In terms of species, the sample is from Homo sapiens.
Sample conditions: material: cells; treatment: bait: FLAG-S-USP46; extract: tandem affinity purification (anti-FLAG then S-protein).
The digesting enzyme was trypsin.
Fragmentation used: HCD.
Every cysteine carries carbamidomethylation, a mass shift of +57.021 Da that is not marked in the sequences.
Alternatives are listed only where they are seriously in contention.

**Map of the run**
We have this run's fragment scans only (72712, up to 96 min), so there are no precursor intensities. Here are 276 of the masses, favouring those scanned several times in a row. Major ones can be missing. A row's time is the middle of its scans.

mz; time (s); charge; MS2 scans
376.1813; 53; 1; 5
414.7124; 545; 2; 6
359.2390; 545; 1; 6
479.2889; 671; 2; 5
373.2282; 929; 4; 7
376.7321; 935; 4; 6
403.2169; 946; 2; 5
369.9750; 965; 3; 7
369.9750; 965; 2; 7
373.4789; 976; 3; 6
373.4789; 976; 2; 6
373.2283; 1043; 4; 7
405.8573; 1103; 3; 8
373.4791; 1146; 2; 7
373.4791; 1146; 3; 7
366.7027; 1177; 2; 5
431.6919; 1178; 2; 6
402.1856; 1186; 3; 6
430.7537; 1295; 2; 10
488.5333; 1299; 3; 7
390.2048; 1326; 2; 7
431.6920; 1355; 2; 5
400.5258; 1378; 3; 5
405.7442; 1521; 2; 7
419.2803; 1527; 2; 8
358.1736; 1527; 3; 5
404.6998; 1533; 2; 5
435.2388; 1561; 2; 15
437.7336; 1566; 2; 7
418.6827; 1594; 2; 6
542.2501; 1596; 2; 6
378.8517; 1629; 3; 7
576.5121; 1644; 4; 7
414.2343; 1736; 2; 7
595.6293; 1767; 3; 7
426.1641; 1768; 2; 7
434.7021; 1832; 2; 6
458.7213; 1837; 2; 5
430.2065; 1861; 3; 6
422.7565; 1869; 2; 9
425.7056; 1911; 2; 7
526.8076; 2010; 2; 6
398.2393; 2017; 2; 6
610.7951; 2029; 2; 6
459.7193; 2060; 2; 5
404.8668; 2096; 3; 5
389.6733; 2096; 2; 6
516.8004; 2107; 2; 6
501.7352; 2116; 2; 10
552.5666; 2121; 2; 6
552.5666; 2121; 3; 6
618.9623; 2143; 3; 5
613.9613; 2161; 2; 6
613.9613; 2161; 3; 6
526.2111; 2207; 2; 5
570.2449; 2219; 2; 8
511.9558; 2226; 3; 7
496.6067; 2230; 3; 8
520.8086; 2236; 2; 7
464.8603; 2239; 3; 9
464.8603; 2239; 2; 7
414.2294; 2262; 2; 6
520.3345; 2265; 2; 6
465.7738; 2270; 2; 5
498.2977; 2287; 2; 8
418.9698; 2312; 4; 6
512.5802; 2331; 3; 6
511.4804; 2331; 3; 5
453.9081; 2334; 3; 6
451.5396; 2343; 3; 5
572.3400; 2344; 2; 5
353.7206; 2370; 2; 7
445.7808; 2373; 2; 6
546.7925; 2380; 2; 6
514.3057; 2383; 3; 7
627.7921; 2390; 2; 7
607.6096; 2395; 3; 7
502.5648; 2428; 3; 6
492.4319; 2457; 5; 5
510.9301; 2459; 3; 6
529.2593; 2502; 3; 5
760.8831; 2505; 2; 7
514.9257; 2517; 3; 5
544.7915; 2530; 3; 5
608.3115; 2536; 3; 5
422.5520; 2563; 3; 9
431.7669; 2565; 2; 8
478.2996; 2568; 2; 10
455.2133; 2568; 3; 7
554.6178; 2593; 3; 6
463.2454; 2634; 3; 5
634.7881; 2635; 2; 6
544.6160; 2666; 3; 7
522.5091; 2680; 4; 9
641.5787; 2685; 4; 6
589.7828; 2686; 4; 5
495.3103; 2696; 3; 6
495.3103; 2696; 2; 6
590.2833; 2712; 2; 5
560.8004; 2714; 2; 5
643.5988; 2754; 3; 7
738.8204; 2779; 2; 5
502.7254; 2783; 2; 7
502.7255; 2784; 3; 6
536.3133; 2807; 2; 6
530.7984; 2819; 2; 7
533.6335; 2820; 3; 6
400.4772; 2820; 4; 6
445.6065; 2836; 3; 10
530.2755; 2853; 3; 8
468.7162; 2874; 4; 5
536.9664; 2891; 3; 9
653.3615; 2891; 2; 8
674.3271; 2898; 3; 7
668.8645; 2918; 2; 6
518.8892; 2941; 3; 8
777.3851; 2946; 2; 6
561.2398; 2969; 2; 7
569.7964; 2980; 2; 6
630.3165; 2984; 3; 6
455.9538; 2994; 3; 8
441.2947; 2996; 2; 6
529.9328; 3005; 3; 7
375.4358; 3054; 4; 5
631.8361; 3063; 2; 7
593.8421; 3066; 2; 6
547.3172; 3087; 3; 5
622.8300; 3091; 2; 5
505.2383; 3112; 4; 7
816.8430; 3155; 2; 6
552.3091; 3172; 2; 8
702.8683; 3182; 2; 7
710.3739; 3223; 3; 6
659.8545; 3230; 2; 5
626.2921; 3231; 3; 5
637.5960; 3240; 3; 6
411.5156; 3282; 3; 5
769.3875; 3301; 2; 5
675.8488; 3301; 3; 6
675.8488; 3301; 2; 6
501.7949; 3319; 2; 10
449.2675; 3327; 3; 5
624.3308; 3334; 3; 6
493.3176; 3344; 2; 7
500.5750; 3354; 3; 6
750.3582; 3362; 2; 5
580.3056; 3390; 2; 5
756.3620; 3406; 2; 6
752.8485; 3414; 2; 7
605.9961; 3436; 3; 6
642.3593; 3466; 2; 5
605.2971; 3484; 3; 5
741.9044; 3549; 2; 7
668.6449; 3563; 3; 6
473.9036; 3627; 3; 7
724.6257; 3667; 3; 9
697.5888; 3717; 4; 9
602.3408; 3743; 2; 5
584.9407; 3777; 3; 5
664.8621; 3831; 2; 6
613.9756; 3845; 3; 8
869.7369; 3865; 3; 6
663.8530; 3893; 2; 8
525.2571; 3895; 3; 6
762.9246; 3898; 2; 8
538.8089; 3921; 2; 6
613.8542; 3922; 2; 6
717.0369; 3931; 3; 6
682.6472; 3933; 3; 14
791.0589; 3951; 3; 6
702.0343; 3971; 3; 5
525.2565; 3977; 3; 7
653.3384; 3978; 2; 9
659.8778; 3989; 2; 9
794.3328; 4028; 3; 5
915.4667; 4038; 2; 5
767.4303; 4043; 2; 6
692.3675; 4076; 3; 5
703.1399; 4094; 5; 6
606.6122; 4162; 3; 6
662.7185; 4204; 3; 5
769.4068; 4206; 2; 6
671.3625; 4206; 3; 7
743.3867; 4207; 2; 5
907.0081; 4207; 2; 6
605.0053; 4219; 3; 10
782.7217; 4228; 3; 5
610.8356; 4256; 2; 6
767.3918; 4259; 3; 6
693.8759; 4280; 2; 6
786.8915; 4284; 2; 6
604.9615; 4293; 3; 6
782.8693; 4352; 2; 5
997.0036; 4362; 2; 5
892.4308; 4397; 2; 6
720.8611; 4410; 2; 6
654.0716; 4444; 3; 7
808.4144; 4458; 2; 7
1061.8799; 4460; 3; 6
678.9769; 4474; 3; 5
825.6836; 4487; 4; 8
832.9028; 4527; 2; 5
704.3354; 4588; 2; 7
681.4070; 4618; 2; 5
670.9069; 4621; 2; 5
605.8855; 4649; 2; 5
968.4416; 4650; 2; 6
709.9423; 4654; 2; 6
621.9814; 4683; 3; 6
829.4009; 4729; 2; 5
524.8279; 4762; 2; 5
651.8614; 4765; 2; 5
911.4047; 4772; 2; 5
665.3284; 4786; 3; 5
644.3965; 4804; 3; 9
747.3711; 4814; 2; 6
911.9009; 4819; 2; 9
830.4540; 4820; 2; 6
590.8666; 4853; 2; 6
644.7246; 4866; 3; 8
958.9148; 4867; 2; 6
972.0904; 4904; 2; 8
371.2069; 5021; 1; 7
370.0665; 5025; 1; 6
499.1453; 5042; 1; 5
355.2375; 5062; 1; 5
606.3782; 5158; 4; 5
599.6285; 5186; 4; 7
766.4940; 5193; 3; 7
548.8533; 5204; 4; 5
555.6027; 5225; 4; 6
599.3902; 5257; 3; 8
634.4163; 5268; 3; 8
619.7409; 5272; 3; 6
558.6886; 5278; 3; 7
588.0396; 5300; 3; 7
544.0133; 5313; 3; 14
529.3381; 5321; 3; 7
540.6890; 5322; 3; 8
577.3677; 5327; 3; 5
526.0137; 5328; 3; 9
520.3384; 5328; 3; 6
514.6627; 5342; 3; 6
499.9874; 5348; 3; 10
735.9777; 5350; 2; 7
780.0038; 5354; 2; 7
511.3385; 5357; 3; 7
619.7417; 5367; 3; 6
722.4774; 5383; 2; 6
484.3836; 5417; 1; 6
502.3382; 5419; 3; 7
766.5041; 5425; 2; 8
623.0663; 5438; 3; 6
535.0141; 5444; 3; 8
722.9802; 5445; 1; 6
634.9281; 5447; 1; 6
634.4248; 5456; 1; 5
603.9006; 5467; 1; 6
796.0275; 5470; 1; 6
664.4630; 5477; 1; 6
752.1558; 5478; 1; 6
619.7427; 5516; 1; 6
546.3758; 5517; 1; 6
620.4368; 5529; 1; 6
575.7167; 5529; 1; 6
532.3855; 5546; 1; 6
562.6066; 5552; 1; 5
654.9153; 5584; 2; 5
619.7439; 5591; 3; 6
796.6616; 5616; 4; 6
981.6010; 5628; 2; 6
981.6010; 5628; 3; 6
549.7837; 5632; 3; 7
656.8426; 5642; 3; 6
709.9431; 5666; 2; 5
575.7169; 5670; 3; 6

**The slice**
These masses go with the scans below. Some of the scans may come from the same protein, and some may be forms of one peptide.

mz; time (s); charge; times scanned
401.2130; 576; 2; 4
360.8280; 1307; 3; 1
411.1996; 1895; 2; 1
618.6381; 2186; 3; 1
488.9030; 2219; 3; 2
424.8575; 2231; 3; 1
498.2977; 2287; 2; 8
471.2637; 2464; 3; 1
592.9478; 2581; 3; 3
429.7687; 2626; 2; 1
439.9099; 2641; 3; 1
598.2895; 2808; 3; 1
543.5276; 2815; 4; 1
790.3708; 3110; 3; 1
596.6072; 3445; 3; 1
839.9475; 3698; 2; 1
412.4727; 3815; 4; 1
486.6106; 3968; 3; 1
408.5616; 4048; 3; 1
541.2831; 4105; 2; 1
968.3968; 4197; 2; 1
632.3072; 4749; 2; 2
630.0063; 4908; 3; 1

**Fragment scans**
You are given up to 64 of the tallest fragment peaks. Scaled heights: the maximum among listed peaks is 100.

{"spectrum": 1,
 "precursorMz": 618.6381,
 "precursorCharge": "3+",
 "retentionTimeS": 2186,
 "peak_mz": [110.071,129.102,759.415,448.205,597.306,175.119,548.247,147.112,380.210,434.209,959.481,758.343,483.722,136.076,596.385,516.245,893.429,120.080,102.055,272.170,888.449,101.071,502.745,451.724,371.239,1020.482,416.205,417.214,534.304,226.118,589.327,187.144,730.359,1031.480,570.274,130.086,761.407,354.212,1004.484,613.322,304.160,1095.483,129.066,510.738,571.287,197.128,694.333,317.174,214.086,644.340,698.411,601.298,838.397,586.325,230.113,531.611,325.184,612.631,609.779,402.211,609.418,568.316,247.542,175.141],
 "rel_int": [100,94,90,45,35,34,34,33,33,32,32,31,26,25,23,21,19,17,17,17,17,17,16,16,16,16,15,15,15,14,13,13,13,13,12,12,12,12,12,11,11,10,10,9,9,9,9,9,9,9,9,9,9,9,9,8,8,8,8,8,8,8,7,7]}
Candidate: M[Oxidation]DERPIHAEPQYPVR (99%)
From: Cadherin-2 (CDH2, P19022)
Annotation: 175.119 is y1 +R | 371.239 is y3 +PV | 534.304 is y4 +Y | 759.415 is y6 +PQ | 380.210 is y6^2+ | 888.449 is y7 +E | 959.481 is y8 +A | 758.343 is b6 | 448.205 is b7^2+ +H | 483.722 is b8^2+ +A | 1095.483 is b9 +E | 548.247 is b9^2+ | 354.212 is y3-NH3 | 1031.480 is b9-CH4SO | 597.306 is prec-CH4SO^3+ | 612.631 is prec-H2O^3+ | 197.128 is int PV | 226.118 is int PQ | 101.071 is Imm-Q | 102.055 is Imm-E | 110.071 is Imm-H | 136.076 is Imm-Y

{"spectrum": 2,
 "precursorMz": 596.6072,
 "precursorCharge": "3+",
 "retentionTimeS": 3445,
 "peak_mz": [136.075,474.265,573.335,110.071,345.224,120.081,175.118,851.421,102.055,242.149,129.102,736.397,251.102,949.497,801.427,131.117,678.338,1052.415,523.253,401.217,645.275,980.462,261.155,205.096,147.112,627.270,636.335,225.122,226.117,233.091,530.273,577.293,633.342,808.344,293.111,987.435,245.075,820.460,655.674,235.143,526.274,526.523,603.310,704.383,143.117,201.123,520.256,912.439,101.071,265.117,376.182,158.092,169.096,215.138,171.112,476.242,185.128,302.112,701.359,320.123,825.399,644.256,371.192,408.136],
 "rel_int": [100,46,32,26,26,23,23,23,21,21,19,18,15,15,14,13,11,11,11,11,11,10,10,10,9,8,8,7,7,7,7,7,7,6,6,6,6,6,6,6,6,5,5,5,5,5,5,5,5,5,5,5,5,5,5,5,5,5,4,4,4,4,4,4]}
Candidate: NKDQ[Deamidated]GTYEDYVEGLR (65%); N[Deamidated]KDQGTYEDYVEGLR (30%)
Too few site-determining ions to place the modification firmly.
From: Myosin light polypeptide 6 (MYL6, P60660)
Annotation (first sequence): 175.118 is y1 +R | 345.224 is y3 +GL | 474.265 is y4 +E | 573.335 is y5 +V | 736.397 is y6 +Y | 851.421 is y7 +D | 980.462 is y8 +E | 808.344 is b7 | 1052.415 is b9 +ED | 158.092 is y1-NH3 | 226.117 is b2-NH3 | 627.270 is b6-H2O | 143.117 is int GL-CO | 171.112 is int GL | 245.075 is int DQ[Deamidated] | 265.117 is int TY | 293.111 is int YE | 408.136 is int YED | 102.055 is Imm-E | 136.075 is Imm-Y

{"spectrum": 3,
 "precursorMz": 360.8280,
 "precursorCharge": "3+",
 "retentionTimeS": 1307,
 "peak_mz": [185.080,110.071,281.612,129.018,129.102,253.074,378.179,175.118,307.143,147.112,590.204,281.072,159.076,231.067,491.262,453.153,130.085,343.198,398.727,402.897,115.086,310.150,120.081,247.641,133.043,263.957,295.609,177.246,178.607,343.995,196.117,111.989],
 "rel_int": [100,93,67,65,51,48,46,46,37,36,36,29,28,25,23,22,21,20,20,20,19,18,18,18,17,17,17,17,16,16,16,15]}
Candidate: [Acetyl]-MASEELACK (99%)
From: EF-hand domain-containing protein D1 (EFHD1, Q9BUP0)
Annotation: 147.112 is y1 +K | 307.143 is y2 +C | 378.179 is y3 +A | 491.262 is y4 +L | 590.204 is b5 | 129.102 is y1-H2O | 130.085 is y1-NH3 | 133.043 is Imm-C(cam)

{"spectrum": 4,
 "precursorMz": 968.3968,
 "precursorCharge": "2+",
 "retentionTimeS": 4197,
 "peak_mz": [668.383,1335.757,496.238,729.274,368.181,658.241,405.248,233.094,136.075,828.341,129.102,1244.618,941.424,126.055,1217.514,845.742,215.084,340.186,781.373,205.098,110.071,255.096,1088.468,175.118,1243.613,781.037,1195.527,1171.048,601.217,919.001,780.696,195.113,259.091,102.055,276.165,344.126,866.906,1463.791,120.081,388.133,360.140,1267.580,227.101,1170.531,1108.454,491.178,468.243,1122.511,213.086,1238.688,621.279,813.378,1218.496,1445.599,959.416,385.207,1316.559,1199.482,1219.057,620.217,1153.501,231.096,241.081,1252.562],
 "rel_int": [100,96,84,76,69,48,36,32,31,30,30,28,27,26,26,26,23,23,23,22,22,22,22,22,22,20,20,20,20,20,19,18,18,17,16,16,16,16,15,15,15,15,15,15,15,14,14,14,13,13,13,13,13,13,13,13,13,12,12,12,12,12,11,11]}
Candidate: MTEEEVEM[Oxidation]LVAGHEDSN (99%)
From: Myosin light polypeptide 6 (MYL6, P60660)
Annotation: 601.217 is y5 | 658.241 is y6 +G | 729.274 is y7 +A | 828.341 is y8 +V | 941.424 is y9 +L | 1088.468 is y10 +M[Oxidation] | 1217.514 is y11 +E | 1316.559 is y12 +V | 1445.599 is y13 +E | 233.094 is b2 +MT | 491.178 is b4 +EE | 620.217 is b5 +E | 1108.454 is b9 | 1153.501 is y11-CH4SO | 1199.482 is y11-H2O | 215.084 is b2-H2O | 344.126 is b3-H2O | 205.098 is a2 | 360.140 is int TEE | 388.133 is int EEE | 102.055 is Imm-E | 110.071 is Imm-H

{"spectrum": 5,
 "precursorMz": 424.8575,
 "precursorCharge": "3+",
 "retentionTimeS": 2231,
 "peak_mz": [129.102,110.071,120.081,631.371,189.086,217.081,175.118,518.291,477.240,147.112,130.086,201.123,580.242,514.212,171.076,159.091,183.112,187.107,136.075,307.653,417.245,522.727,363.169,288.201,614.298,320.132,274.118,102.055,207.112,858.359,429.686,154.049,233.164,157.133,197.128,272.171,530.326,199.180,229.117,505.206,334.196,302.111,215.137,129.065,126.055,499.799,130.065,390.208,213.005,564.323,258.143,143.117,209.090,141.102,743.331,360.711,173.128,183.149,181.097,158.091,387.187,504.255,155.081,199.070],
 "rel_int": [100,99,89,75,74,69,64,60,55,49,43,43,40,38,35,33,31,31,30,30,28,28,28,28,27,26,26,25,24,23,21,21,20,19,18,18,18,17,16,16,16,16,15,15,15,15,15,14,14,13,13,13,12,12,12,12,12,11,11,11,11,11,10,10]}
Candidate: LDWDEHSSAGR (99%)
From: Dual specificity protein kinase CLK1 (CLK1, P49759) (or a close relative)
Annotation: 175.118 is y1 +R | 390.208 is y4 +SAG | 477.240 is y5 +S | 614.298 is y6 +H | 307.653 is y6^2+ | 858.359 is y8 +DE | 429.686 is y8^2+ | 522.727 is y9^2+ +W | 580.242 is y10^2+ +D | 229.117 is b2 +LD | 158.091 is y1-NH3 | 363.169 is y7-H2O^2+ | 514.212 is y9-NH3^2+ | 201.123 is a2 | 102.055 is Imm-E | 110.071 is Imm-H | 159.091 is Imm-W

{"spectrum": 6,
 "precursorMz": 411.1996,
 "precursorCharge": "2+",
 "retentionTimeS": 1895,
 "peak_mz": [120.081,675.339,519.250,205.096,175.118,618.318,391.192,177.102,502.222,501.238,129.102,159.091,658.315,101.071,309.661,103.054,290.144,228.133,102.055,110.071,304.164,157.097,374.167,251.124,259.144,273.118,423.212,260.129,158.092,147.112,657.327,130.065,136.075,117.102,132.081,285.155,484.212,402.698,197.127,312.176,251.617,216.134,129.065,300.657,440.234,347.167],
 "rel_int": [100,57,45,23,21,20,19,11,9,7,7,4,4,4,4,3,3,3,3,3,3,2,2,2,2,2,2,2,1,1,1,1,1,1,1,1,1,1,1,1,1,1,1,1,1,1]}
Candidate: no reliable match

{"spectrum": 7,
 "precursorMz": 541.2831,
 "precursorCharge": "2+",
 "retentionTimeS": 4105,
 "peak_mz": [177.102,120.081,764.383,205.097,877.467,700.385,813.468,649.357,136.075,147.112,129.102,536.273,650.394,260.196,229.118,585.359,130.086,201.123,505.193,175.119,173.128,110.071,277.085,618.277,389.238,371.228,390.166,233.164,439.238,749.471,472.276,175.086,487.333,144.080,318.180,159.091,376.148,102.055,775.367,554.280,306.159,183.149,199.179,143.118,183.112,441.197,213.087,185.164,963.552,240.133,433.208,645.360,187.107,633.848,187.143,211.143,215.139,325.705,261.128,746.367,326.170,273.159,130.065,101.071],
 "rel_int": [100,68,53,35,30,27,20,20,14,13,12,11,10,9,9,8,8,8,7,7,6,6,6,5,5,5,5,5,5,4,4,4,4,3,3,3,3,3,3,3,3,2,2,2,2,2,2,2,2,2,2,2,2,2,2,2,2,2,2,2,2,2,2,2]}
Candidate: GFIDLM[Oxidation]ELK (99%)
From: EF-hand domain-containing protein D1 (EFHD1, Q9BUP0) (or a close relative)
Annotation: 147.112 is y1 +K | 260.196 is y2 +L | 389.238 is y3 +E | 536.273 is y4 +M[Oxidation] | 649.357 is y5 +L | 764.383 is y6 +D | 877.467 is y7 +I | 439.238 is y7^2+ | 205.097 is b2 +GF | 318.180 is b3 +I | 433.208 is b4 +D | 129.102 is y1-H2O | 130.086 is y1-NH3 | 371.228 is y3-H2O | 472.276 is y4-CH4SO | 585.359 is y5-CH4SO | 700.385 is y6-CH4SO | 746.367 is y6-H2O | 813.468 is y7-CH4SO | 177.102 is a2 | 201.123 is int ID-CO | 229.118 is int ID | 261.128 is int LM[Oxidation] | 277.085 is int M[Oxidation]E | 390.166 is int LM[Oxidation]E | 505.193 is int DLM[Oxidation]E | 102.055 is Imm-E | 120.081 is Imm-F

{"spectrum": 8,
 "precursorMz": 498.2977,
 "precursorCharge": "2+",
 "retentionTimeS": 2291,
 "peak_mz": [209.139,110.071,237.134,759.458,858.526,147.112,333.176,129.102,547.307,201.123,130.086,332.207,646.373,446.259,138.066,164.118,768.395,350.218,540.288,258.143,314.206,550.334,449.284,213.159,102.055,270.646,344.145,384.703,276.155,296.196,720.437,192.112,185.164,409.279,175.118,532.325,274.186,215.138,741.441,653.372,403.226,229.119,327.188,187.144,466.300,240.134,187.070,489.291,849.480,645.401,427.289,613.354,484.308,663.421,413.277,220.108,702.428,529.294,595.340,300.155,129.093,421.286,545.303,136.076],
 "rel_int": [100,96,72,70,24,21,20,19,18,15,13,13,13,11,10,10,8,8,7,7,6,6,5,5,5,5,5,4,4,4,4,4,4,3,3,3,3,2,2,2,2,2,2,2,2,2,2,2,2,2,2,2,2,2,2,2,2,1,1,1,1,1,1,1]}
Candidate: HVLVTLGEK (99%)
From: Myosin light polypeptide 6 (MYL6, P60660)
Annotation: 147.112 is y1 +K | 276.155 is y2 +E | 333.176 is y3 +G | 446.259 is y4 +L | 547.307 is y5 +T | 646.373 is y6 +V | 759.458 is y7 +L | 858.526 is y8 +V | 237.134 is b2 +HV | 350.218 is b3 +L | 449.284 is b4 +V | 550.334 is b5 +T | 663.421 is b6 +L | 720.437 is b7 +G | 849.480 is b8 +E | 129.102 is y1-H2O | 130.086 is y1-NH3 | 258.143 is y2-H2O | 529.294 is y5-H2O | 741.441 is y7-H2O | 532.325 is b5-H2O | 645.401 is b6-H2O | 702.428 is b7-H2O | 209.139 is a2 | 489.291 is prec-H2O^2+ | 185.164 is int VL-CO | 187.070 is int GE | 187.144 is int TL-CO | 201.123 is int VT | 213.159 is int VL | 215.138 is int TL | 296.196 is int LVT-H2O | 300.155 is int LGE | 314.206 is int LVT | 413.277 is int VLVT | 427.289 is int LVTL | 102.055 is Imm-E | 110.071 is Imm-H

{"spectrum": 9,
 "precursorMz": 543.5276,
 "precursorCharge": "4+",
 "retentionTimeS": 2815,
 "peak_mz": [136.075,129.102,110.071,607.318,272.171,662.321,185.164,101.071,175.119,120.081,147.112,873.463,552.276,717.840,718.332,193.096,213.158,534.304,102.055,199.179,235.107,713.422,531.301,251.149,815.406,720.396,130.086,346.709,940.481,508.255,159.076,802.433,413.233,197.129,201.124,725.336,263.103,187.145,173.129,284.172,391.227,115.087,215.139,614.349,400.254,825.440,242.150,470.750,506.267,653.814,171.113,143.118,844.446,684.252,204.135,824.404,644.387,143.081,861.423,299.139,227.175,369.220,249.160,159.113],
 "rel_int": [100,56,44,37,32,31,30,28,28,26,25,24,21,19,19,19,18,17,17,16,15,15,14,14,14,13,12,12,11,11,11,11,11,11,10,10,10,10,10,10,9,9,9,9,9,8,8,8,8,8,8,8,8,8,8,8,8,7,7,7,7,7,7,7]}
Candidate: VLHQELQGYYDNADKLHK (99%)
From: Angiomotin-like protein 1 (AMOTL1, Q8IY63)
Annotation: 147.112 is y1 +K | 284.172 is y2 +H | 413.233 is y7^2+ | 940.481 is y8 +D | 470.750 is y8^2+ | 552.276 is y9^2+ +Y | 662.321 is y11^2+ +GY | 213.158 is b2 +VL | 607.318 is b5 +HQE | 720.396 is b6 +L | 129.102 is y1-H2O | 130.086 is y1-NH3 | 653.814 is y11-NH3^2+ | 717.840 is y12-NH3^2+ | 185.164 is a2 | 101.071 is Imm-Q | 102.055 is Imm-E | 110.071 is Imm-H | 136.075 is Imm-Y

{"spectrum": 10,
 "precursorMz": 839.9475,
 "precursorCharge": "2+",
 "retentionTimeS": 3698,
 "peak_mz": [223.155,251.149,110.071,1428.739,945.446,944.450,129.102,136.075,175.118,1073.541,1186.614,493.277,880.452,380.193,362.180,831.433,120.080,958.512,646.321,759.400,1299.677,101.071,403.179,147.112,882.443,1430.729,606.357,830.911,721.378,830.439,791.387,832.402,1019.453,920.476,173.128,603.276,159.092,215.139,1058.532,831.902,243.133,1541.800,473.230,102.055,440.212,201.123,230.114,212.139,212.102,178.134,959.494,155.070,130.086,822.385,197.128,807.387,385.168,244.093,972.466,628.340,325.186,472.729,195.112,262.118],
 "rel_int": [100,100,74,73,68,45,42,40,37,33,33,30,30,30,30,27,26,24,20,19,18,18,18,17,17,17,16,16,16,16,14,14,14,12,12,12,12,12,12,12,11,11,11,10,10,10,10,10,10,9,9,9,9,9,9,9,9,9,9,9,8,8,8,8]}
Candidate: HIEILDQALSNAQAR (99%)
From: Angiomotin-like protein 1 (AMOTL1, Q8IY63)
Annotation: 175.118 is y1 +R | 646.321 is y6 | 759.400 is y7 +L | 830.439 is y8 +A | 958.512 is y9 +Q | 1073.541 is y10 +D | 1186.614 is y11 +L | 1299.677 is y12 +I | 1428.739 is y13 +E | 1541.800 is y14 +I | 251.149 is b2 +HI | 380.193 is b3 +E | 493.277 is b4 +I | 606.357 is b5 +L | 721.378 is b6 +D | 920.476 is b8 +QA | 362.180 is b3-H2O | 223.155 is a2 | 831.433 is prec-NH3^2+ | 173.128 is int LS-CO | 201.123 is int LS | 215.139 is int IE-CO | 243.133 is int IE | 244.093 is int DQ | 101.071 is Imm-Q | 102.055 is Imm-E | 110.071 is Imm-H

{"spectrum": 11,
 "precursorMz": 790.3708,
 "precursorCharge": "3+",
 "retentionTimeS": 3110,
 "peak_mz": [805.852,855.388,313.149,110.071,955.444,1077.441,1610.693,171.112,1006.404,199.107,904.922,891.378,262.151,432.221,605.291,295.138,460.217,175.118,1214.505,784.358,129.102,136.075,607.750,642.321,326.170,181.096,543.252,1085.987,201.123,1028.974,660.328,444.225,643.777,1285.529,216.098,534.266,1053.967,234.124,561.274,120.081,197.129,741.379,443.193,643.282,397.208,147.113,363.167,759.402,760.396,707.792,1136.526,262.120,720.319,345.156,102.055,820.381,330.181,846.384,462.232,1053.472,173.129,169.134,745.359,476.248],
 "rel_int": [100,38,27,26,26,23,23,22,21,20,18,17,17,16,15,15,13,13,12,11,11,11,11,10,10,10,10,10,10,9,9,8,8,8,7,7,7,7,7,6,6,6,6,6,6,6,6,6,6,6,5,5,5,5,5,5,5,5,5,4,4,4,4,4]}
Candidate: PTNFTVVPVEAHADGGGDETAER (99%)
From: Solute carrier family 12 member 7 (SLC12A7, Q9Y666)
Annotation: 175.118 is y1 +R | 476.248 is y4 +TAE | 605.291 is y5 +E | 720.319 is y6 +D | 891.378 is y9 +GGG | 1006.404 is y10 +D | 1077.441 is y11 +A | 1214.505 is y12 +H | 607.750 is y12^2+ | 1285.529 is y13 +A | 707.792 is y14^2+ +E | 1610.693 is y16 +PV | 805.852 is y16^2+ | 855.388 is y17^2+ +V | 904.922 is y18^2+ +V | 955.444 is y19^2+ +T | 1028.974 is y20^2+ +F | 1085.987 is y21^2+ +N | 1136.526 is y22^2+ +T | 199.107 is b2 +PT | 313.149 is b3 +N | 460.217 is b4 +F | 660.328 is b6 +TV | 759.402 is b7 +V | 846.384 is y17-H2O^2+ | 181.096 is b2-H2O | 295.138 is b3-H2O | 443.193 is b4-NH3 | 543.252 is b5-H2O | 642.321 is b6-H2O | 171.112 is a2 | 432.221 is a4 | 784.358 is prec-H2O^3+ | 169.134 is int VP-CO | 173.129 is int TV-CO | 197.129 is int VP | 201.123 is int TV | 216.098 is int TN | 234.124 is int NF-CO | 262.120 is int NF | 326.170 is int PVE | 345.156 is int TNF-H2O | 363.167 is int TNF | 397.208 is int PVEA | 462.232 is int NFTV | 534.266 is int PVEAH | 102.055 is Imm-E | 110.071 is Imm-H | 120.081 is Imm-F

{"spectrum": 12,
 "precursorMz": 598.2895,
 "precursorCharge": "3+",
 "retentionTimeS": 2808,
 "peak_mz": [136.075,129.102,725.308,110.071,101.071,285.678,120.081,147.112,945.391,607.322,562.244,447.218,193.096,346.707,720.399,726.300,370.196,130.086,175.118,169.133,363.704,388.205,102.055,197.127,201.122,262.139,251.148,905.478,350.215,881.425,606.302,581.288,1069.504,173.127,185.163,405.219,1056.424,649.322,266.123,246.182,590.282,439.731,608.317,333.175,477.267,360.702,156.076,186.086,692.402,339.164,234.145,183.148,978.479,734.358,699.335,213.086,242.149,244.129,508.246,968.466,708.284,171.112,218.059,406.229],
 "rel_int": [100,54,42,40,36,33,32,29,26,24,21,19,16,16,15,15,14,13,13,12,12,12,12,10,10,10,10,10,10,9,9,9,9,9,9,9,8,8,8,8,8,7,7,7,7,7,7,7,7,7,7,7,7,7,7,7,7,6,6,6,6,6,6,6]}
Compared with scan 9, the neutral mass is about 378.23 Da lighter. The peaks in common include that scan's b5, b6 and y1. Shifted by that mass: that scan's y8 to 562.244 (y5 here).
Candidate: VLHQELQGYYDNADK (99%)
From: Angiomotin-like protein 1 (AMOTL1, Q8IY63)
Annotation: 147.112 is y1 +K | 262.139 is y2 +D | 333.175 is y3 +A | 447.218 is y4 +N | 562.244 is y5 +D | 725.308 is y6 +Y | 945.391 is y8 +GY | 350.215 is b3 +VLH | 607.322 is b5 +QE | 720.399 is b6 +L | 360.702 is b6^2+ | 905.478 is b8 +QG | 129.102 is y1-H2O | 130.086 is y1-NH3 | 244.129 is y2-H2O | 708.284 is y6-NH3 | 1056.424 is y9-NH3 | 590.282 is b5-NH3 | 185.163 is a2 | 692.402 is a6 | 186.086 is int QG | 242.149 is int LQ | 266.123 is int HQ | 508.246 is int LHQE | 101.071 is Imm-Q | 102.055 is Imm-E | 110.071 is Imm-H | 136.075 is Imm-Y
Apparently also in the isolation window: HLHPIQTSFQEATASK (3+, m/z 598.98): 234.145 is y2 | 251.148 is b2 | 388.205 is b3 | 406.229 is y4 | 477.267 is y5 | 606.302 is y6 | 968.466 is y9 | 1069.504 is y10

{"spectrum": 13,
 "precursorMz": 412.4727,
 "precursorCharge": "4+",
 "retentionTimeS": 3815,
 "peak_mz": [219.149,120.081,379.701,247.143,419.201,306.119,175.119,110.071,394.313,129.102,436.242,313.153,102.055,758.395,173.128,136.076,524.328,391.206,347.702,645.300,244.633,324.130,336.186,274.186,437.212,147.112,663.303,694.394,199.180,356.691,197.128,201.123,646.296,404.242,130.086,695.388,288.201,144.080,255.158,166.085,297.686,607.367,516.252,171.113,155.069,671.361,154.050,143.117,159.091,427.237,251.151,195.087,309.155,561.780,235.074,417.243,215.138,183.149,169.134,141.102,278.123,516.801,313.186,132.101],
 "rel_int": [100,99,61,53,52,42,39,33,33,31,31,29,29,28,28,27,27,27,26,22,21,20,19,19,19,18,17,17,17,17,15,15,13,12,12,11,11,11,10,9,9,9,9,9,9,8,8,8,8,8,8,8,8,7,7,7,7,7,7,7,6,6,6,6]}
Candidate: EGHLPEILSM[Oxidation]IHVR (99%)
From: Cystine/glutamate transporter (SLC7A11, Q9UPY5)
Annotation: 175.119 is y1 +R | 274.186 is y2 +V | 524.328 is y4 +IH | 671.361 is y5 +M[Oxidation] | 336.186 is y5^2+ | 758.395 is y6 +S | 379.701 is y6^2+ | 436.242 is y7^2+ +L | 324.130 is b3 +EGH | 437.212 is b4 +L | 663.303 is b6 +PE | 607.367 is y5-CH4SO | 694.394 is y6-CH4SO | 347.702 is y6-CH4SO^2+ | 404.242 is y7-CH4SO^2+ | 427.237 is y7-H2O^2+ | 306.119 is b3-H2O | 419.201 is b4-H2O | 516.252 is b5-H2O | 645.300 is b6-H2O | 102.055 is a1 | 110.071 is Imm-H

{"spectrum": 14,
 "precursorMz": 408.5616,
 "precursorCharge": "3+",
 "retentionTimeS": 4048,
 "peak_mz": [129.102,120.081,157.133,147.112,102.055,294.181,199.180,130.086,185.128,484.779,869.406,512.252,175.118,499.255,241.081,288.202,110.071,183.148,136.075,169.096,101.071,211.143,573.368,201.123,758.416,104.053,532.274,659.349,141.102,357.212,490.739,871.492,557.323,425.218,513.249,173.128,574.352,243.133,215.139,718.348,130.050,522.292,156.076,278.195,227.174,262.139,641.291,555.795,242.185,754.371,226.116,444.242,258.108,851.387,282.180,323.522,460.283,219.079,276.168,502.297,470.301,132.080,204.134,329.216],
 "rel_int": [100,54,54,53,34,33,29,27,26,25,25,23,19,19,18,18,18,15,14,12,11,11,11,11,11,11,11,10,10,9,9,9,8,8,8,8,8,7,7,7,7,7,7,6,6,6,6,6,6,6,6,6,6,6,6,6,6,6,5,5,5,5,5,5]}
Candidate: LIKDLESMFK (99%)
From: EF-hand domain-containing protein D1 (EFHD1, Q9BUP0)
Annotation: 147.112 is y1 +K | 294.181 is y2 +F | 425.218 is y3 +M | 512.252 is y4 +S | 641.291 is y5 +E | 754.371 is y6 +L | 869.406 is y7 +D | 499.255 is y8^2+ +K | 555.795 is y9^2+ +I | 227.174 is b2 +LI | 129.102 is y1-H2O | 130.086 is y1-NH3 | 276.168 is y2-H2O | 851.387 is y7-H2O | 490.739 is y8-NH3^2+ | 199.180 is a2 | 357.212 is int IKD | 102.055 is Imm-E | 104.053 is Imm-M | 120.081 is Imm-F

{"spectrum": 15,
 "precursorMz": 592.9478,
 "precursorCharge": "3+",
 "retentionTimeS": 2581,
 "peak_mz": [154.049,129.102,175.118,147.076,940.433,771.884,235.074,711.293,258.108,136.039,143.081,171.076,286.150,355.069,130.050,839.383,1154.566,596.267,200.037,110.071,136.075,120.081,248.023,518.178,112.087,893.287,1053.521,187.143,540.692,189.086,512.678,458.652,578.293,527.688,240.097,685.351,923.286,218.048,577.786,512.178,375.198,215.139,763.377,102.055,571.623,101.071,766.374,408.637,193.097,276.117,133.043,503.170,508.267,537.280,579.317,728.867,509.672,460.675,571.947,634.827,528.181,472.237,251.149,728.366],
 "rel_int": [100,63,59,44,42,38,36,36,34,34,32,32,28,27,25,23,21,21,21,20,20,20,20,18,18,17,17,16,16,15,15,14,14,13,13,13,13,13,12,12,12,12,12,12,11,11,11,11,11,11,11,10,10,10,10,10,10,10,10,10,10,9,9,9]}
Candidate: SM[Oxidation]SSTLTLTKDEYER (99%)
Annotation: 175.118 is y1 +R | 596.267 is y4 +EYE | 711.293 is y5 +D | 839.383 is y6 +K | 940.433 is y7 +T | 1053.521 is y8 +L | 1154.566 is y9 +T | 577.786 is y9^2+ | 728.366 is y12^2+ +STL | 771.884 is y13^2+ +S | 235.074 is b2 +SM[Oxidation] | 286.150 is y2-H2O | 763.377 is y13-NH3^2+ | 171.076 is b2-CH4SO | 258.108 is b3-CH4SO | 276.117 is int SST | 102.055 is Imm-E | 112.087 is Imm-R-NH3 | 136.075 is Imm-Y | 578.293 is y9^2+ isotope | 728.867 is y12^2+ isotope

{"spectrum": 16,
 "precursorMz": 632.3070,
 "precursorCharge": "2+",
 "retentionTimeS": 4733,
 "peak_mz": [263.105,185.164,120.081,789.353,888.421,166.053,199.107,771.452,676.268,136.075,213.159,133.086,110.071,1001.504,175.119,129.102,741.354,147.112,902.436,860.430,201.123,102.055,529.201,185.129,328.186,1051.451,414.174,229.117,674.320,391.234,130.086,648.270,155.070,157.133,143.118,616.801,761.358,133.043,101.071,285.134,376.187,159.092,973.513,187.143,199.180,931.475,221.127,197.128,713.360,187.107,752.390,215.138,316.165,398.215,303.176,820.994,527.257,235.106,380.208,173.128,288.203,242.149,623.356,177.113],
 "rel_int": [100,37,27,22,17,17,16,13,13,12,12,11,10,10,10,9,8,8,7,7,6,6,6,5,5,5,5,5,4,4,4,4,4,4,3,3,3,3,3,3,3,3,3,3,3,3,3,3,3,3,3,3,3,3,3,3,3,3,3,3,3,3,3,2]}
Candidate: VLDFEHFLPM[Oxidation] (99%)
From: Myosin light polypeptide 6 (MYL6, P60660)
Annotation: 166.053 is y1 +M[Oxidation] | 263.105 is y2 +P | 376.187 is y3 +L | 789.353 is y6 +EHF | 1051.451 is y8 +DF | 213.159 is b2 +VL | 328.186 is b3 +D | 741.354 is b6 +FEH | 888.421 is b7 +F | 1001.504 is b8 +L | 199.107 is y2-CH4SO | 185.164 is a2 | 713.360 is a6 | 860.430 is a7 | 973.513 is a8 | 201.123 is int LD-CO | 229.117 is int LD | 285.134 is int HF | 398.215 is int HFL | 414.174 is int FEH | 527.257 is int EHFL | 529.201 is int DFEH | 102.055 is Imm-E | 110.071 is Imm-H | 120.081 is Imm-F

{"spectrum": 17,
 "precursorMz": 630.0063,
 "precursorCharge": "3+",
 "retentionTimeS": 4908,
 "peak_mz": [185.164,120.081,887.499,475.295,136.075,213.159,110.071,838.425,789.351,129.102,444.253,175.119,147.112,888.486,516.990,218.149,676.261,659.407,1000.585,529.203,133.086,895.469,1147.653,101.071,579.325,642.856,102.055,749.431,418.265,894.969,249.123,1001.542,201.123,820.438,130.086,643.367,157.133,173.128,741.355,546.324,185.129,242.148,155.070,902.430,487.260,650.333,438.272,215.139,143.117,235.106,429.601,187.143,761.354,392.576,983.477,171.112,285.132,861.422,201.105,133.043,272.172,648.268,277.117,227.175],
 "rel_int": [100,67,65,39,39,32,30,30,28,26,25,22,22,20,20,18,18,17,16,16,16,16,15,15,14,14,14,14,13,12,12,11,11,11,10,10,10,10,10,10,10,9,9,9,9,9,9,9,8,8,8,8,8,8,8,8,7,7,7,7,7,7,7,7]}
Against scan 16, the neutral mass is about 624.40 Da heavier. Recurring here: that scan's b2 and b6. Moved by the same mass: that scan's y2 to 887.499 (y8 here), y3 to 1000.585 (y9 here).
Candidate: VLDFEHFLPMLQTVAK (99%)
From: Myosin light polypeptide 6 (MYL6, P60660)
Annotation: 147.112 is y1 +K | 218.149 is y2 +A | 418.265 is y4 +TV | 546.324 is y5 +Q | 659.407 is y6 +L | 887.499 is y8 +PM | 444.253 is y8^2+ | 1000.585 is y9 +L | 1147.653 is y10 +F | 642.856 is y11^2+ +H | 838.425 is y14^2+ +DFE | 894.969 is y15^2+ +L | 213.159 is b2 +VL | 741.355 is b6 | 129.102 is y1-H2O | 130.086 is y1-NH3 | 201.123 is y2-NH3 | 185.164 is a2 | 143.117 is int VA-CO | 171.112 is int VA | 242.148 is int LQ | 249.123 is int FE-CO | 277.117 is int FE | 285.132 is int HF | 529.203 is int DFEH | 101.071 is Imm-Q | 102.055 is Imm-E | 110.071 is Imm-H | 120.081 is Imm-F | 895.469 is y15^2+ isotope

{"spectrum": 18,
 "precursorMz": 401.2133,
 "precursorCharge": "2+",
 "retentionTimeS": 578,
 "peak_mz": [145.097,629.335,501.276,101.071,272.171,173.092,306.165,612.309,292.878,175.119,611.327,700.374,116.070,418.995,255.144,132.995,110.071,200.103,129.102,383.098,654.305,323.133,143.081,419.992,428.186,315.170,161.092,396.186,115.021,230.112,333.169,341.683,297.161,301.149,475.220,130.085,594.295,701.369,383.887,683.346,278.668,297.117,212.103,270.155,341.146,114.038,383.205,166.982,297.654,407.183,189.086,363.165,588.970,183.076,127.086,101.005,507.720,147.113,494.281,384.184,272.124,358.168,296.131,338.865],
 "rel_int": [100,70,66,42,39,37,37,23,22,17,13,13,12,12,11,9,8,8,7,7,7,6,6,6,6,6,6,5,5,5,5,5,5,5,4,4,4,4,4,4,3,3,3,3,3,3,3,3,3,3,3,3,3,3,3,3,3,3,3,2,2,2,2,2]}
Candidate: TAQTQPR (98%)
Annotation: 175.119 is y1 +R | 272.171 is y2 +P | 501.276 is y4 +TQ | 629.335 is y5 +Q | 315.170 is y5^2+ | 700.374 is y6 +A | 173.092 is b2 +TA | 301.149 is b3 +Q | 255.144 is y2-NH3 | 383.205 is y3-NH3 | 611.327 is y5-H2O | 612.309 is y5-NH3 | 306.165 is y5-H2O^2+ | 683.346 is y6-NH3 | 341.683 is y6-H2O^2+ | 384.184 is b4-H2O | 145.097 is a2 | 200.103 is int AQ | 212.103 is int QT-H2O | 230.112 is int QT | 358.168 is int QTQ | 101.071 is Imm-Q

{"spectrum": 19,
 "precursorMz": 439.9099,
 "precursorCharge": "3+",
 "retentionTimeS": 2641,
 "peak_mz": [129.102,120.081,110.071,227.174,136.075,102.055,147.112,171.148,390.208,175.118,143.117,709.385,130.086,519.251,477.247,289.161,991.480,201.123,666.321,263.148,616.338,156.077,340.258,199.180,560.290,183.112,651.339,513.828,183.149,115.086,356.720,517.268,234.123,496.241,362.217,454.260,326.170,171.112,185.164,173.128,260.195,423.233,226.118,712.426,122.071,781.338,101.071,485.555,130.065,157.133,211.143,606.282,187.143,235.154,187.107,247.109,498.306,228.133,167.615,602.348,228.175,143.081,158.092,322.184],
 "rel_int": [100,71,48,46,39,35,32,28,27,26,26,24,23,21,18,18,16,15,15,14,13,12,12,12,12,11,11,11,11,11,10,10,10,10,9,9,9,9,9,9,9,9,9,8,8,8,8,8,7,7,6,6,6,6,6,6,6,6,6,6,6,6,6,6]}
Candidate: VVKPIDFETNR (99%)
From: Cadherin-2 (CDH2, P19022)
Annotation: 175.118 is y1 +R | 289.161 is y2 +N | 390.208 is y3 +T | 519.251 is y4 +E | 666.321 is y5 +F | 781.338 is y6 +D | 991.480 is y8 +PI | 496.241 is y8^2+ | 560.290 is y9^2+ +K | 158.092 is y1-NH3 | 171.148 is a2 | 326.170 is int PID | 102.055 is Imm-E | 120.081 is Imm-F

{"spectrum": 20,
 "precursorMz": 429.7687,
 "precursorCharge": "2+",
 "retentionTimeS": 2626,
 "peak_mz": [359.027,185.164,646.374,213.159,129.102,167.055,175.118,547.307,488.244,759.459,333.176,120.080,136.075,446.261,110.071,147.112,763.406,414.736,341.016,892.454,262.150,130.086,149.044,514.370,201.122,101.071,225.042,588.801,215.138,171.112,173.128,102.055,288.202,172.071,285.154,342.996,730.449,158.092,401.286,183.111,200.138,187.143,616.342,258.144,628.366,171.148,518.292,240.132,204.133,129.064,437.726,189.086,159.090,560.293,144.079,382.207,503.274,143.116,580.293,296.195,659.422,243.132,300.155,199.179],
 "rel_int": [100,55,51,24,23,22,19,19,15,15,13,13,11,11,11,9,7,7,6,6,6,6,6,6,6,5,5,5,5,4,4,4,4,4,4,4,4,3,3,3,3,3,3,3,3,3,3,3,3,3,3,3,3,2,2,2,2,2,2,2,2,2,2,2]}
Against scan 8, the neutral mass is about 137.06 Da lighter. Shared peaks include that scan's y1, y3, y4, y5, y6 and y7. Shifted by that mass: that scan's b3 to 213.159 (b2 here).
Candidate: VLVTLGEK (99%)
From: Myosin light polypeptide 6 (MYL6, P60660)
Annotation: 147.112 is y1 +K | 333.176 is y3 +GE | 446.261 is y4 +L | 547.307 is y5 +T | 646.374 is y6 +V | 759.459 is y7 +L | 213.159 is b2 +VL | 129.102 is y1-H2O | 130.086 is y1-NH3 | 258.144 is y2-H2O | 628.366 is y6-H2O | 185.164 is a2 | 300.155 is int LGE | 102.055 is Imm-E

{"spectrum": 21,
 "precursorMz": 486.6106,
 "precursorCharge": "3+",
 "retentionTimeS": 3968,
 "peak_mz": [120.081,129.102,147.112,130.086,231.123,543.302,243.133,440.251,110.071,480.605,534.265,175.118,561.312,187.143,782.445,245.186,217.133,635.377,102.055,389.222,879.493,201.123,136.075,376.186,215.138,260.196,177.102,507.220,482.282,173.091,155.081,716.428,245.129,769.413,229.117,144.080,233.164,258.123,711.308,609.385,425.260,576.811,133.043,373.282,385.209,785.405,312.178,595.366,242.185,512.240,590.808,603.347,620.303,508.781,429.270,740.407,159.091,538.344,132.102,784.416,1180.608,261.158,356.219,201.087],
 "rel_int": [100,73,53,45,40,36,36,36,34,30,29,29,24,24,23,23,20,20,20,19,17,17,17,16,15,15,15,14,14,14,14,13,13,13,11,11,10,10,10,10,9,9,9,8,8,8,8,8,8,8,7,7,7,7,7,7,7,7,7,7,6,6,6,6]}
Candidate: EALKHPFFDLLK (99%)
From: Dual specificity protein kinase CLK1 (CLK1, P49759)
Annotation: 147.112 is y1 +K | 260.196 is y2 +L | 373.282 is y3 +L | 187.143 is y3^2+ | 635.377 is y5 +FD | 782.445 is y6 +F | 879.493 is y7 +P | 440.251 is y7^2+ | 508.781 is y8^2+ +H | 201.087 is b2 +EA | 129.102 is y1-H2O | 130.086 is y1-NH3 | 242.185 is y2-H2O | 561.312 is b5-H2O | 534.265 is b9-H2O^2+ | 1180.608 is b10-H2O | 590.808 is b10-H2O^2+ | 102.055 is a1 | 173.091 is a2 | 480.605 is prec-H2O^3+ | 201.123 is int DL-CO | 217.133 is int PF-CO | 229.117 is int DL | 245.129 is int PF | 376.186 is int FDL | 507.220 is int PFFD | 620.303 is int PFFDL | 110.071 is Imm-H | 120.081 is Imm-F

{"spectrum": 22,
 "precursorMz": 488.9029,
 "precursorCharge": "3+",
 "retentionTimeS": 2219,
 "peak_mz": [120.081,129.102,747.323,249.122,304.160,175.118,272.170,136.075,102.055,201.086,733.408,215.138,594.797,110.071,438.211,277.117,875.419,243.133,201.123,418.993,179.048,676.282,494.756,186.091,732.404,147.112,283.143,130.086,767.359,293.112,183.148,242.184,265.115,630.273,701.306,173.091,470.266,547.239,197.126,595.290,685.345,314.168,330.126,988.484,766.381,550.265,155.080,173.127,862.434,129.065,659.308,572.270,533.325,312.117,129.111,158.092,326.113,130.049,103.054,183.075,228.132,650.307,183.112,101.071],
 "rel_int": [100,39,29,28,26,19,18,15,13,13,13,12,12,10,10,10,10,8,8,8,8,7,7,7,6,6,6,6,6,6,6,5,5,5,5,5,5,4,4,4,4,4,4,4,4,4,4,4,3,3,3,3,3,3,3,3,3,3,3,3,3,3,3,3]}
Candidate: FEAELKAEQDER (99%)
From: EF-hand domain-containing protein D1 (EFHD1, Q9BUP0)
Annotation: 175.118 is y1 +R | 304.160 is y2 +E | 547.239 is y4 +QD | 676.282 is y5 +E | 747.323 is y6 +A | 875.419 is y7 +K | 438.211 is y7^2+ | 494.756 is y8^2+ +L | 594.797 is y10^2+ +AE | 659.308 is y11^2+ +E | 277.117 is b2 +FE | 158.092 is y1-NH3 | 550.265 is y9-H2O^2+ | 650.307 is y11-H2O^2+ | 572.270 is b5-H2O | 249.122 is a2 | 173.091 is int EA-CO | 183.075 is int EA-H2O | 201.086 is int EA | 215.138 is int EL-CO | 242.184 is int LK | 243.133 is int EL | 312.117 is int EAE-H2O | 314.168 is int AEL | 330.126 is int EAE | 101.071 is Imm-Q | 102.055 is Imm-E | 120.081 is Imm-F | 129.111 is Imm-R

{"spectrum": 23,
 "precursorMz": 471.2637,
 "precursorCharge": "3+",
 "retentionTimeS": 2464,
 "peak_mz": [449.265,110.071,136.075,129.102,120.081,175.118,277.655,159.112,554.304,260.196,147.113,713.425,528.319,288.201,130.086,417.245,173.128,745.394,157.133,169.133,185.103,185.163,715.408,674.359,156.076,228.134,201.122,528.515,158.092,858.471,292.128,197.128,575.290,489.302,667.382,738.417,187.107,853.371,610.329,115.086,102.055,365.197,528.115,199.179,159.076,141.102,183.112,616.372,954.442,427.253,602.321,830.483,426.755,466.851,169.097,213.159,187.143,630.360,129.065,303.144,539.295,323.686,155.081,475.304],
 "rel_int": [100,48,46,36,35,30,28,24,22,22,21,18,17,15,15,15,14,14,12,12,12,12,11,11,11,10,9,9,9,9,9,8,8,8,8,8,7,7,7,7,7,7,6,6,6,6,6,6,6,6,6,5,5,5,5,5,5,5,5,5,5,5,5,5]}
Candidate: EKAQPLEDLAGLK (90%)
From: Proliferation marker protein Ki-67 (MKI67, P46013)
Annotation: 147.113 is y1 +K | 260.196 is y2 +L | 159.112 is y3^2+ +G | 616.372 is y6 +DLA | 745.394 is y7 +E | 554.304 is b5 | 277.655 is b5^2+ | 667.382 is b6 +L | 129.102 is y1-H2O | 130.086 is y1-NH3 | 102.055 is a1

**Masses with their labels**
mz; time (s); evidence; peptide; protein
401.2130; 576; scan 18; TAQTQPR; -
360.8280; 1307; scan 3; [Acetyl]-MASEELACK; EFHD1
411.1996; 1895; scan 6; no label; -
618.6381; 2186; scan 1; M[Oxidation]DERPIHAEPQYPVR; CDH2
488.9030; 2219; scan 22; FEAELKAEQDER; EFHD1
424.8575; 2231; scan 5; LDWDEHSSAGR; CLK1 (or a close relative)
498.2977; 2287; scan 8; HVLVTLGEK; MYL6
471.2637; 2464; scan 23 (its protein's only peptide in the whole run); EKAQPLEDLAGLK; MKI67 (rests on one peptide)
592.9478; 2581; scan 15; SM[Oxidation]SSTLTLTKDEYER; -
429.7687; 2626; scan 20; VLVTLGEK; MYL6
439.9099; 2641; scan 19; VVKPIDFETNR; CDH2
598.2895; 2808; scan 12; VLHQELQGYYDNADK; AMOTL1
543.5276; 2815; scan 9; VLHQELQGYYDNADKLHK; AMOTL1
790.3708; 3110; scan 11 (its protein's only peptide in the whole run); PTNFTVVPVEAHADGGGDETAER; SLC12A7 (rests on one peptide)
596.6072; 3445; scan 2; NKDQ[Deamidated]GTYEDYVEGLR (site uncertain); MYL6
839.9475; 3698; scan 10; HIEILDQALSNAQAR; AMOTL1
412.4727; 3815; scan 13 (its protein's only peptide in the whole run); EGHLPEILSM[Oxidation]IHVR; SLC7A11 (rests on one peptide)
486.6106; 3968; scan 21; EALKHPFFDLLK; CLK1
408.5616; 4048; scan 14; LIKDLESMFK; EFHD1
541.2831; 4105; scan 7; GFIDLM[Oxidation]ELK; EFHD1 (or a close relative)
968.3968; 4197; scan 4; MTEEEVEM[Oxidation]LVAGHEDSN; MYL6
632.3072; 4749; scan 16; VLDFEHFLPM[Oxidation]; MYL6
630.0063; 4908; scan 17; VLDFEHFLPMLQTVAK; MYL6

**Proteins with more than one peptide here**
- Scans 1 and 19: 2 peptides of Cadherin-2 (CDH2, P19022). These scans cover residues 446-456 and 809-823 of its 906 residues.
- Scans 2, 4, 8, 16, 17 and 20: 6 peptides of Myosin light polypeptide 6 (MYL6, P60660). These scans cover residues 64-94 and 111-136 of its 151 residues.
- Scans 3, 7, 14 and 22: 4 peptides of EF-hand domain-containing protein D1 (EFHD1, Q9BUP0). These scans cover residues 1-9, 91-100, 108-116 and 205-216 of its 239 residues. 1 of the peptides could also come from a close relative.
- Scans 5 and 21: 2 peptides of Dual specificity protein kinase CLK1 (CLK1, P49759). These scans cover residues 417-427 and 470-481 of its 484 residues. 1 of the peptides could also come from a close relative.
- Scans 9, 10 and 12: 3 peptides of Angiomotin-like protein 1 (AMOTL1, Q8IY63). These scans cover residues 454-471 and 577-591 of its 956 residues.